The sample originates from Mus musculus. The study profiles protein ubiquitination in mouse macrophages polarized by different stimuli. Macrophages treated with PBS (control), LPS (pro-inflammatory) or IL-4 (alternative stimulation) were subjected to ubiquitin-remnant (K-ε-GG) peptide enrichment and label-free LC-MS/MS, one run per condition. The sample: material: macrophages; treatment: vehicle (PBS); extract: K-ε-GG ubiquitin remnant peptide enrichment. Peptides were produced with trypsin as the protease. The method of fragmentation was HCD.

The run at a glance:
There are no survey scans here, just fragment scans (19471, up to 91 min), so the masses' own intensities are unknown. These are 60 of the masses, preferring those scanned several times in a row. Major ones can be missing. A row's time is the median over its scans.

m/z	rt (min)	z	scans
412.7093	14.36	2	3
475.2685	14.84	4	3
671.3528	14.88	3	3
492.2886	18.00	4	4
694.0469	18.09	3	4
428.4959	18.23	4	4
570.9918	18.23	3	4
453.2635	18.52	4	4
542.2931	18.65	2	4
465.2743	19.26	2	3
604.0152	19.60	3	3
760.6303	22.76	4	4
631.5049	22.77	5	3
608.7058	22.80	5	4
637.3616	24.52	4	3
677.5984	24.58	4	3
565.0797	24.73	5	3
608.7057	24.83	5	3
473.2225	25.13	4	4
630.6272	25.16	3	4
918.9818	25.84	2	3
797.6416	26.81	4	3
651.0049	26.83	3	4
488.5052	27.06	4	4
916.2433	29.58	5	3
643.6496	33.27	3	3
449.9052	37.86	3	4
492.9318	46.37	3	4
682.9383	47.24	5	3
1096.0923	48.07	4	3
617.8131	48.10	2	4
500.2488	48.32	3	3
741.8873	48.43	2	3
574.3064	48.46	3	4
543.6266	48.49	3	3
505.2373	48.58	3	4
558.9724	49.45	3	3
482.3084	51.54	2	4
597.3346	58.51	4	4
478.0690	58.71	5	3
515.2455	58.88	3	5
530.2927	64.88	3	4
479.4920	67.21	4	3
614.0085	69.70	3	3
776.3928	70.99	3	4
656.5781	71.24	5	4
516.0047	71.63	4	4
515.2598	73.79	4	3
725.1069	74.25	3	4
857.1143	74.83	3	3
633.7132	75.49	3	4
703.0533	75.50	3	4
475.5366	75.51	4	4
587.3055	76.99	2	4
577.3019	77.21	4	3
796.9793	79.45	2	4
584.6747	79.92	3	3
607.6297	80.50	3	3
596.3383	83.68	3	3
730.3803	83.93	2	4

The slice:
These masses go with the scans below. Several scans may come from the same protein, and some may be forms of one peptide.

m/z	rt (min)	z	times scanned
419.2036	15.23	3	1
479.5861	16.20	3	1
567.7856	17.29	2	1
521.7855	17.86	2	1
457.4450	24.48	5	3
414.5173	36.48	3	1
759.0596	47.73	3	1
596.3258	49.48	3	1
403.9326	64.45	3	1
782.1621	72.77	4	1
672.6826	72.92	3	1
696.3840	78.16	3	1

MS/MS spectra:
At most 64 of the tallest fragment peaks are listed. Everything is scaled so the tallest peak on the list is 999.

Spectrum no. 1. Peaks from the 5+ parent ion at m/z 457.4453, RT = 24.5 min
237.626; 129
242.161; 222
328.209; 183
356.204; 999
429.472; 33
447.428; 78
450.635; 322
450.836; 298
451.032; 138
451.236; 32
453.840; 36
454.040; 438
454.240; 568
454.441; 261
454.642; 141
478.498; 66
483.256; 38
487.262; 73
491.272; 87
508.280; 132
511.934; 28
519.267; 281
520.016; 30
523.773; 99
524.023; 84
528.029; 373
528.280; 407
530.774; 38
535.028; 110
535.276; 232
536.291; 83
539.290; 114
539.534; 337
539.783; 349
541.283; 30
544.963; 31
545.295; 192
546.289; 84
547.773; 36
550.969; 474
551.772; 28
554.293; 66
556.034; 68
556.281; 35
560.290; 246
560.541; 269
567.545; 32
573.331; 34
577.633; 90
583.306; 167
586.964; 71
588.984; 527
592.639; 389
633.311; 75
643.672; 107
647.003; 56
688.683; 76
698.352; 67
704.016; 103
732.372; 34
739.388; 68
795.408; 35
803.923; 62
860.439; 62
Potential peptides: unidentified

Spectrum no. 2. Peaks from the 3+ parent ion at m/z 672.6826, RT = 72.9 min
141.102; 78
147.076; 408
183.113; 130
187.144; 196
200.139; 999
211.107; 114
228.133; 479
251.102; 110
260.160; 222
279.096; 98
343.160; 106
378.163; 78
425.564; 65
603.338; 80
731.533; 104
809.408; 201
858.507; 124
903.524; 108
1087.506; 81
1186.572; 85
Potential peptides:
1. NLDYVATSIHEAVTK[GG]IQ	90%
Ions assigned:
141.102; 78 = ?
147.076; 408 = y1
183.113; 130 = ?
187.144; 196 = ?
200.139; 999 = a2
211.107; 114 = b2-NH3
228.133; 479 = b2
251.102; 110 = internal DY-CO
260.160; 222 = y2
279.096; 98 = internal DY
343.160; 106 = b3
378.163; 78 = internal DYV
425.564; 65 = ?
603.338; 80 = y4
731.533; 104 = ?
809.408; 201 = ?
858.507; 124 = ?
903.524; 108 = ?
1087.506; 81 = ?
1186.572; 85 = ?

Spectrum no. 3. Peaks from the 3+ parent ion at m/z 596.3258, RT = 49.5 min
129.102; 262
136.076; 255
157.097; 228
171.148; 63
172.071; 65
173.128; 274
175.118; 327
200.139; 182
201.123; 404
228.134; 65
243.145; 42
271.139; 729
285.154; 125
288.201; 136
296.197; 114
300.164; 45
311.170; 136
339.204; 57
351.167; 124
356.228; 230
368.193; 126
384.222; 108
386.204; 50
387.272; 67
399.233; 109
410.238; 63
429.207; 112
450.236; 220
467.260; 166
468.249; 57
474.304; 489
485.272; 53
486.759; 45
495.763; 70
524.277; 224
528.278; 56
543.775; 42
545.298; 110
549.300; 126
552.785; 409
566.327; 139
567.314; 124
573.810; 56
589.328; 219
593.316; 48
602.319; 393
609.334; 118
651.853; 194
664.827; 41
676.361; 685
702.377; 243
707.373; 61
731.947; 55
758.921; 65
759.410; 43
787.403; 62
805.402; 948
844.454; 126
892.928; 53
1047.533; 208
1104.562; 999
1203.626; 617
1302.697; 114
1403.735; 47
Potential peptides:
1. VGNLTVVGK[GG]ESDSVLR	99%
Ions assigned:
129.102; 262 = a2
136.076; 255 = ?
157.097; 228 = b2
171.148; 63 = ?
172.071; 65 = internal GN
173.128; 274 = internal TV-CO
175.118; 327 = y1
200.139; 182 = internal NL-CO
201.123; 404 = internal TV
228.134; 65 = internal NL
243.145; 42 = a3
271.139; 729 = b3
285.154; 125 = internal GNL
288.201; 136 = y2
296.197; 114 = ?
300.164; 45 = internal GK[GG]
311.170; 136 = ?
339.204; 57 = ?
351.167; 124 = ?
356.228; 230 = a4
368.193; 126 = ?
384.222; 108 = b4
386.204; 50 = internal GNLT
387.272; 67 = y3
399.233; 109 = internal VGK[GG]
410.238; 63 = ?
429.207; 112 = internal GK[GG]E
450.236; 220 = ?
467.260; 166 = b5-H2O
468.249; 57 = b5-NH3
474.304; 489 = y4
485.272; 53 = b5
486.759; 45 = ?
495.763; 70 = ?
524.277; 224 = y8²⁺
528.278; 56 = internal VGK[GG]E
543.775; 42 = y9-H2O²⁺
545.298; 110 = ?
549.300; 126 = ?
552.785; 409 = y9²⁺
566.327; 139 = b6-H2O
567.314; 124 = b6-NH3
573.810; 56 = ?
589.328; 219 = y5
593.316; 48 = y10-H2O²⁺
602.319; 393 = y10²⁺
609.334; 118 = ?
651.853; 194 = y11²⁺
664.827; 41 = ?
676.361; 685 = y6
702.377; 243 = y12²⁺
707.373; 61 = ?
731.947; 55 = ?
758.921; 65 = y13²⁺
759.410; 43 = ?
787.403; 62 = y7-H2O
805.402; 948 = y7
844.454; 126 = y15²⁺
892.928; 53 = ?
1047.533; 208 = y8
1104.562; 999 = y9
1203.626; 617 = y10
1302.697; 114 = y11
1403.735; 47 = y12

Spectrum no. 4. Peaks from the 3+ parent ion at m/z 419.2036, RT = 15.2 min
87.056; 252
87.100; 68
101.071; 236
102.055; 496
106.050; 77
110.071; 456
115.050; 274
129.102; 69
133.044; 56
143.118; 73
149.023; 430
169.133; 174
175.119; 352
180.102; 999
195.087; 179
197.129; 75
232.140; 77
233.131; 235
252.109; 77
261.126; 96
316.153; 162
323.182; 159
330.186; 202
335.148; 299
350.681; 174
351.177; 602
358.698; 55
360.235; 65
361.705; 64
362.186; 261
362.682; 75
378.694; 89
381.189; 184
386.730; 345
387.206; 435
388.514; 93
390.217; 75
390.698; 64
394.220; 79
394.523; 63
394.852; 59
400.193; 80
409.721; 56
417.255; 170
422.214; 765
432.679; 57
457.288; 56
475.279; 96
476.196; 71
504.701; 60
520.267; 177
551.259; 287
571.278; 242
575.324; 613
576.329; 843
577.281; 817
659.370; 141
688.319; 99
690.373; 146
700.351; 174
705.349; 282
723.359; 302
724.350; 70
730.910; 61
Potential peptides:
1. HGGVAEQC[Carbamidomethyl]K[GG]R	99%
Ions assigned:
87.056; 252 = ?
87.100; 68 = ?
101.071; 236 = imm. Q
102.055; 496 = imm. E
106.050; 77 = ?
110.071; 456 = imm. H
115.050; 274 = ?
129.102; 69 = ?
133.044; 56 = imm. C(cam)
143.118; 73 = ?
149.023; 430 = ?
169.133; 174 = ?
175.119; 352 = y1
180.102; 999 = ?
195.087; 179 = b2
197.129; 75 = ?
232.140; 77 = ?
233.131; 235 = ?
252.109; 77 = b3
261.126; 96 = ?
316.153; 162 = ?
323.182; 159 = a4
330.186; 202 = ?
335.148; 299 = ?
350.681; 174 = ?
351.177; 602 = b4
358.698; 55 = ?
360.235; 65 = ?
361.705; 64 = ?
362.186; 261 = ?
362.682; 75 = ?
378.694; 89 = ?
381.189; 184 = ?
386.730; 345 = ?
387.206; 435 = ?
388.514; 93 = ?
390.217; 75 = ?
390.698; 64 = ?
394.220; 79 = a5
394.523; 63 = ?
394.852; 59 = ?
400.193; 80 = ?
409.721; 56 = ?
417.255; 170 = y2
422.214; 765 = b5
432.679; 57 = ?
457.288; 56 = ?
475.279; 96 = ?
476.196; 71 = ?
504.701; 60 = ?
520.267; 177 = ?
551.259; 287 = b6
571.278; 242 = ?
575.324; 613 = ?
576.329; 843 = ?
577.281; 817 = y3
659.370; 141 = ?
688.319; 99 = y4-NH3
690.373; 146 = ?
700.351; 174 = ?
705.349; 282 = y4
723.359; 302 = ?
724.350; 70 = ?
730.910; 61 = ?

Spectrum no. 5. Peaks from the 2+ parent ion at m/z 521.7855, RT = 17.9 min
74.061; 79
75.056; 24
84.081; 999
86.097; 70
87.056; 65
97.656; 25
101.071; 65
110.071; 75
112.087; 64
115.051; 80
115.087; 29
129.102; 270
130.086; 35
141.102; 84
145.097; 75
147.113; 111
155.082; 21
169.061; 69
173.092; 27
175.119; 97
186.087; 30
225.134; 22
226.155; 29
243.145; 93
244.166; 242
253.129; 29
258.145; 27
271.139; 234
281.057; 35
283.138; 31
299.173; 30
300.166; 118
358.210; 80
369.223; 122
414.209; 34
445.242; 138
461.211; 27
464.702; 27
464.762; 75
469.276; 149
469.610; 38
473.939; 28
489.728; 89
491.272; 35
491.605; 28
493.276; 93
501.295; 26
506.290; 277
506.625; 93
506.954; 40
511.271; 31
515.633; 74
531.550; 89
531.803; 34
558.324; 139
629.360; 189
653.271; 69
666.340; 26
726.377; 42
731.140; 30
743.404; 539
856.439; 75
Potential peptides:
1. GK[GG]NALSNPK	99%
Ions assigned:
74.061; 79 = ?
75.056; 24 = ?
84.081; 999 = imm. K-NH3
86.097; 70 = imm. L/I
87.056; 65 = imm. N
97.656; 25 = ?
101.071; 65 = ?
110.071; 75 = ?
112.087; 64 = ?
115.051; 80 = ?
115.087; 29 = ?
129.102; 270 = y1-H2O
130.086; 35 = y1-NH3
141.102; 84 = ?
145.097; 75 = ?
147.113; 111 = y1
155.082; 21 = ?
169.061; 69 = ?
173.092; 27 = ?
175.119; 97 = ?
186.087; 30 = ?
225.134; 22 = ?
226.155; 29 = y2-H2O
243.145; 93 = ?
244.166; 242 = y2
253.129; 29 = ?
258.145; 27 = ?
271.139; 234 = ?
281.057; 35 = ?
283.138; 31 = b2-NH3
299.173; 30 = internal NAL
300.166; 118 = b2
358.210; 80 = y3
369.223; 122 = ?
414.209; 34 = b3
445.242; 138 = y4
461.211; 27 = ?
464.702; 27 = ?
464.762; 75 = ?
469.276; 149 = ?
469.610; 38 = ?
473.939; 28 = ?
489.728; 89 = ?
491.272; 35 = ?
491.605; 28 = ?
493.276; 93 = y8²⁺
501.295; 26 = ?
506.290; 277 = ?
506.625; 93 = ?
506.954; 40 = ?
511.271; 31 = ?
515.633; 74 = ?
531.550; 89 = ?
531.803; 34 = ?
558.324; 139 = y5
629.360; 189 = y6
653.271; 69 = ?
666.340; 26 = ?
726.377; 42 = y7-NH3
731.140; 30 = ?
743.404; 539 = y7
856.439; 75 = ?

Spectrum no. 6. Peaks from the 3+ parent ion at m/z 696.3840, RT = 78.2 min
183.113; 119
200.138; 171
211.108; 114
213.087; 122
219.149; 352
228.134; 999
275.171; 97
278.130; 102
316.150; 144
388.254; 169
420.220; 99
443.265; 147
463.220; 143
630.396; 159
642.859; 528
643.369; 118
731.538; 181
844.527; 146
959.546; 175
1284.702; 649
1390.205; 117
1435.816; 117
Potential peptides:
1. LNLFSLDPDIDTLK[GG]LQK	90%
Ions assigned:
183.113; 119 = ?
200.138; 171 = a2
211.108; 114 = b2-NH3
213.087; 122 = internal DP
219.149; 352 = ?
228.134; 999 = b2
275.171; 97 = y2
278.130; 102 = ?
316.150; 144 = internal SLD
388.254; 169 = y3
420.220; 99 = ?
443.265; 147 = ?
463.220; 143 = internal FSLD
630.396; 159 = y4
642.859; 528 = y10²⁺
643.369; 118 = ?
731.538; 181 = ?
844.527; 146 = y6
959.546; 175 = y7
1284.702; 649 = y10
1390.205; 117 = ?
1435.816; 117 = ?

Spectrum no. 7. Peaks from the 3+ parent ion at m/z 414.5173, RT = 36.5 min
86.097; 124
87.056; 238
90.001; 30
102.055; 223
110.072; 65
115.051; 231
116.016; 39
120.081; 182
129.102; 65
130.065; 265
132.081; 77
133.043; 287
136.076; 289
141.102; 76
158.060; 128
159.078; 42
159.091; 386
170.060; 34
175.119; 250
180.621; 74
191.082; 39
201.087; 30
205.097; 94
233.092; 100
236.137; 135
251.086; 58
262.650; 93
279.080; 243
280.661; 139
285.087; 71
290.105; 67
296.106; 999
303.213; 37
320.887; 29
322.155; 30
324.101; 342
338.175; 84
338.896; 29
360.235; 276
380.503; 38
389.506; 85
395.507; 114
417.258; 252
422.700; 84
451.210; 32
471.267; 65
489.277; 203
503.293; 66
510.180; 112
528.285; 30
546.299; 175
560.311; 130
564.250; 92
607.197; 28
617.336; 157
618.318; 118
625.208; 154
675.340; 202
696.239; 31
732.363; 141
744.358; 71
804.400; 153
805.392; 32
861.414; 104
Potential peptides:
1. C[Carbamidomethyl]YWDAEK[GG]R	99%
Ions assigned:
86.097; 124 = ?
87.056; 238 = ?
90.001; 30 = ?
102.055; 223 = imm. E
110.072; 65 = ?
115.051; 231 = ?
116.016; 39 = ?
120.081; 182 = ?
129.102; 65 = ?
130.065; 265 = ?
132.081; 77 = ?
133.043; 287 = a1
136.076; 289 = imm. Y
141.102; 76 = ?
158.060; 128 = ?
159.078; 42 = ?
159.091; 386 = imm. W
170.060; 34 = ?
175.119; 250 = y1
180.621; 74 = ?
191.082; 39 = ?
201.087; 30 = internal AE
205.097; 94 = ?
233.092; 100 = ?
236.137; 135 = ?
251.086; 58 = ?
262.650; 93 = ?
279.080; 243 = ?
280.661; 139 = ?
285.087; 71 = ?
290.105; 67 = ?
296.106; 999 = a2
303.213; 37 = ?
320.887; 29 = ?
322.155; 30 = ?
324.101; 342 = b2
338.175; 84 = ?
338.896; 29 = ?
360.235; 276 = ?
380.503; 38 = ?
389.506; 85 = ?
395.507; 114 = ?
417.258; 252 = y2
422.700; 84 = ?
451.210; 32 = y6-NH3²⁺
471.267; 65 = ?
489.277; 203 = ?
503.293; 66 = ?
510.180; 112 = b3
528.285; 30 = y3-H2O
546.299; 175 = y3
560.311; 130 = ?
564.250; 92 = ?
607.197; 28 = b4-H2O
617.336; 157 = y4
618.318; 118 = ?
625.208; 154 = b4
675.340; 202 = ?
696.239; 31 = b5
732.363; 141 = y5
744.358; 71 = ?
804.400; 153 = ?
805.392; 32 = ?
861.414; 104 = ?

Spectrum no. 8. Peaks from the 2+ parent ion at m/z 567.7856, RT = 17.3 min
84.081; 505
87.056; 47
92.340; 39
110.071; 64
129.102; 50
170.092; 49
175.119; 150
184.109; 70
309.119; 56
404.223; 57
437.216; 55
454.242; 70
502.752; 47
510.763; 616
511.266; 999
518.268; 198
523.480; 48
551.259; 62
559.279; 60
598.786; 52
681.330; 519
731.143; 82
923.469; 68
Potential peptides:
1. NPK[GG]YNTQR	99%
Ions assigned:
84.081; 505 = ?
87.056; 47 = a1
92.340; 39 = ?
110.071; 64 = ?
129.102; 50 = ?
170.092; 49 = ?
175.119; 150 = y1
184.109; 70 = a2
309.119; 56 = ?
404.223; 57 = y3
437.216; 55 = b3-NH3
454.242; 70 = b3
502.752; 47 = ?
510.763; 616 = y7²⁺
511.266; 999 = ?
518.268; 198 = y4
523.480; 48 = ?
551.259; 62 = ?
559.279; 60 = ?
598.786; 52 = ?
681.330; 519 = y5
731.143; 82 = ?
923.469; 68 = y6

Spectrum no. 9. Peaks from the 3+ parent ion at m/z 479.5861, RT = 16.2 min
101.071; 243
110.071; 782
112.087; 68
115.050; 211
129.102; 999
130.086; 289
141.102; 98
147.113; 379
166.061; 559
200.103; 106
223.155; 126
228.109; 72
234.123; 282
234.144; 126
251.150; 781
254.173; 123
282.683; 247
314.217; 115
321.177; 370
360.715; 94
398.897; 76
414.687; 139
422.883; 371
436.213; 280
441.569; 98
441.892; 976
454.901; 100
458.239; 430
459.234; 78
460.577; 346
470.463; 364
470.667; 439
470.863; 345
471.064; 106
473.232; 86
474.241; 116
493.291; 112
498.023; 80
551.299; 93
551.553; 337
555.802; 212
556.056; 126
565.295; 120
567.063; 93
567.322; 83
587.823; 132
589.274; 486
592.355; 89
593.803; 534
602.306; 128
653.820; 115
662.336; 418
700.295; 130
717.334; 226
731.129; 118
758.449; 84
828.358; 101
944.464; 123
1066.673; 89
Potential peptides:
1. IHK[GG]VQQMHSSK	99%
Ions assigned:
101.071; 243 = imm. Q
110.071; 782 = imm. H
112.087; 68 = ?
115.050; 211 = ?
129.102; 999 = y1-H2O
130.086; 289 = y1-NH3
141.102; 98 = ?
147.113; 379 = y1
166.061; 559 = ?
200.103; 106 = ?
223.155; 126 = a2
228.109; 72 = ?
234.123; 282 = ?
234.144; 126 = y2
251.150; 781 = b2
254.173; 123 = ?
282.683; 247 = ?
314.217; 115 = ?
321.177; 370 = y3
360.715; 94 = b5²⁺
398.897; 76 = ?
414.687; 139 = y7-NH3²⁺
422.883; 371 = ?
436.213; 280 = ?
441.569; 98 = ?
441.892; 976 = y10³⁺
454.901; 100 = ?
458.239; 430 = y4
459.234; 78 = ?
460.577; 346 = ?
470.463; 364 = ?
470.667; 439 = ?
470.863; 345 = ?
471.064; 106 = ?
473.232; 86 = ?
474.241; 116 = ?
493.291; 112 = b3
498.023; 80 = ?
551.299; 93 = ?
551.553; 337 = ?
555.802; 212 = ?
556.056; 126 = ?
565.295; 120 = ?
567.063; 93 = ?
567.322; 83 = ?
587.823; 132 = ?
589.274; 486 = y5
592.355; 89 = b4
593.803; 534 = y9²⁺
602.306; 128 = b9²⁺
653.820; 115 = y10-NH3²⁺
662.336; 418 = y10²⁺
700.295; 130 = ?
717.334; 226 = y6
731.129; 118 = ?
758.449; 84 = ?
828.358; 101 = y7-NH3
944.464; 123 = y8
1066.673; 89 = ?

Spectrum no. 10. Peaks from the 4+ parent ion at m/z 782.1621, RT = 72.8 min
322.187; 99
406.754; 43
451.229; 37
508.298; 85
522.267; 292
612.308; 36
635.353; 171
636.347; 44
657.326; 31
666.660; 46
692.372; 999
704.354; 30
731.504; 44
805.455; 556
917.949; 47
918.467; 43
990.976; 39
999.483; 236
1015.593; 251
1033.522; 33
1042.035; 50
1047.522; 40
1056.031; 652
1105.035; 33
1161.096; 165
Potential peptides:
1. KVEQK[GG]IANDNSLNHEYLPILGLAEFR	50%
2. K[GG]VEQKIANDNSLNHEYLPILGLAEFR	40%
Ions assigned (best match):
322.187; 99 = y2
406.754; 43 = ?
451.229; 37 = y3
508.298; 85 = y9²⁺
522.267; 292 = y4
612.308; 36 = b15³⁺
635.353; 171 = y5
636.347; 44 = ?
657.326; 31 = ?
666.660; 46 = b16³⁺
692.372; 999 = y6
704.354; 30 = b17³⁺
731.504; 44 = ?
805.455; 556 = y7
917.949; 47 = b15²⁺
918.467; 43 = ?
990.976; 39 = b16-NH3²⁺
999.483; 236 = b16²⁺
1015.593; 251 = y9
1033.522; 33 = ?
1042.035; 50 = y18-H2O²⁺
1047.522; 40 = b17-NH3²⁺
1056.031; 652 = b17²⁺
1105.035; 33 = ?
1161.096; 165 = b19²⁺

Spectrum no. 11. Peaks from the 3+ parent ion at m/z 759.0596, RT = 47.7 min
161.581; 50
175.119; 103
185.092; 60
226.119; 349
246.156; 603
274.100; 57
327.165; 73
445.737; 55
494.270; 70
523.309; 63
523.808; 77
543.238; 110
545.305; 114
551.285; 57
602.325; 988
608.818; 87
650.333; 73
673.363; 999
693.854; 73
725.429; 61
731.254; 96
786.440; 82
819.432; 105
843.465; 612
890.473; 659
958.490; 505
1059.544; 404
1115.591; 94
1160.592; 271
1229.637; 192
Potential peptides:
1. K[GG]GVKYEAPQTTDGLAGALDAR	50%
2. KGVK[GG]YEAPQTTDGLAGALDAR	50%
Ions assigned (best match):
161.581; 50 = ?
175.119; 103 = y1
185.092; 60 = ?
226.119; 349 = internal PQ
246.156; 603 = y2
274.100; 57 = ?
327.165; 73 = internal PQT
445.737; 55 = b7²⁺
494.270; 70 = b8²⁺
523.309; 63 = ?
523.808; 77 = ?
543.238; 110 = internal PQTTD
545.305; 114 = y5
551.285; 57 = ?
602.325; 988 = y6
608.818; 87 = b10²⁺
650.333; 73 = b11-H2O²⁺
673.363; 999 = y7
693.854; 73 = ?
725.429; 61 = ?
731.254; 96 = ?
786.440; 82 = y8
819.432; 105 = b6
843.465; 612 = y9
890.473; 659 = b7
958.490; 505 = y10
1059.544; 404 = y11
1115.591; 94 = b9
1160.592; 271 = y12
1229.637; 192 = ?

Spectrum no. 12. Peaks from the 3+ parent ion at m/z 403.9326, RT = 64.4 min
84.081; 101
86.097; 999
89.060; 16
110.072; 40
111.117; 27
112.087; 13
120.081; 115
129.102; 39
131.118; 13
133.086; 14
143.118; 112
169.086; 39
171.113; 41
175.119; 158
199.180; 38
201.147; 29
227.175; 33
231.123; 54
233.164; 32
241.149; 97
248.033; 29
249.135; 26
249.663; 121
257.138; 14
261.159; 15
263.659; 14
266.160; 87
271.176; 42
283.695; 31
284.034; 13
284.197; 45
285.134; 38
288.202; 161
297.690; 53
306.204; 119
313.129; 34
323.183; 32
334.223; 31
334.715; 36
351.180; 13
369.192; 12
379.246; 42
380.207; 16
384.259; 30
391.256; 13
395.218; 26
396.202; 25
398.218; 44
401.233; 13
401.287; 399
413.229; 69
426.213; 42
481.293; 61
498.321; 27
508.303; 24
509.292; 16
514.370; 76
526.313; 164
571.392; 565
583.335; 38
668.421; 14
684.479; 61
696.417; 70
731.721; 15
Potential peptides:
1. KHFLIGILLR	99%
Ions assigned:
84.081; 101 = imm. K-NH3
86.097; 999 = imm. L/I
89.060; 16 = ?
110.072; 40 = imm. H
111.117; 27 = ?
112.087; 13 = imm. R-NH3
120.081; 115 = imm. F
129.102; 39 = ?
131.118; 13 = ?
133.086; 14 = ?
143.118; 112 = internal IG-CO
169.086; 39 = ?
171.113; 41 = internal IG
175.119; 158 = y1
199.180; 38 = internal LI-CO
201.147; 29 = y3²⁺
227.175; 33 = internal LI
231.123; 54 = ?
233.164; 32 = internal FL-CO
241.149; 97 = ?
248.033; 29 = ?
249.135; 26 = b2-NH3
249.663; 121 = ?
257.138; 14 = internal HF-CO
261.159; 15 = internal FL
263.659; 14 = b4²⁺
266.160; 87 = b2
271.176; 42 = y2-NH3
283.695; 31 = ?
284.034; 13 = ?
284.197; 45 = internal LIG
285.134; 38 = internal HF
288.202; 161 = y2
297.690; 53 = ?
306.204; 119 = ?
313.129; 34 = ?
323.183; 32 = ?
334.223; 31 = ?
334.715; 36 = ?
351.180; 13 = ?
369.192; 12 = ?
379.246; 42 = ?
380.207; 16 = ?
384.259; 30 = y3-NH3
391.256; 13 = ?
395.218; 26 = b3-H2O
396.202; 25 = b3-NH3
398.218; 44 = internal HFL
401.233; 13 = ?
401.287; 399 = y3
413.229; 69 = b3
426.213; 42 = ?
481.293; 61 = ?
498.321; 27 = a4
508.303; 24 = b4-H2O
509.292; 16 = ?
514.370; 76 = y4
526.313; 164 = b4
571.392; 565 = y5
583.335; 38 = ?
668.421; 14 = a6
684.479; 61 = y6
696.417; 70 = b6
731.721; 15 = ?

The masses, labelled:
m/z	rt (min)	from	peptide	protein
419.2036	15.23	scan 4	HGGVAEQC[Carbamidomethyl]K[GG]R	Dock10
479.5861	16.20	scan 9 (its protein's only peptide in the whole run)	IHK[GG]VQQMHSSK	Ubxn4 (rests on one peptide)
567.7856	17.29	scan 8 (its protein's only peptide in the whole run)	NPK[GG]YNTQR	Psen1 (rests on one peptide)
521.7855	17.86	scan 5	GK[GG]NALSNPK	Dock10
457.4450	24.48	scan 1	unlabelled	-
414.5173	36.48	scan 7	C[Carbamidomethyl]YWDAEK[GG]R	Got1
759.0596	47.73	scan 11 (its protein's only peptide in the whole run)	K[GG]GVKYEAPQTTDGLAGALDAR (site uncertain)	Tom1 (rests on one peptide)
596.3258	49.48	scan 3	VGNLTVVGK[GG]ESDSVLR	Got1
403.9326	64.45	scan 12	KHFLIGILLR	Dock10
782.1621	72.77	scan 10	KVEQK[GG]IANDNSLNHEYLPILGLAEFR (site uncertain)	Got1
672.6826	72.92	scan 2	NLDYVATSIHEAVTK[GG]IQ	Got1
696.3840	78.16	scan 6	LNLFSLDPDIDTLK[GG]LQK	Dock10

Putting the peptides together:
- Scans 2, 3, 7 and 10: 4 peptides of Aspartate aminotransferase, cytoplasmic (Got1, P05201). These scans cover residues 56-81, 160-167, 268-283 and 397-413 of its 413 residues.
- Scans 4, 5, 6 and 12: 4 peptides of Dedicator of cytokinesis protein 10 (Dock10, Q8BZN6). These scans cover residues 357-373, 1150-1159, 1446-1454 and 1990-1999 of its 2187 residues.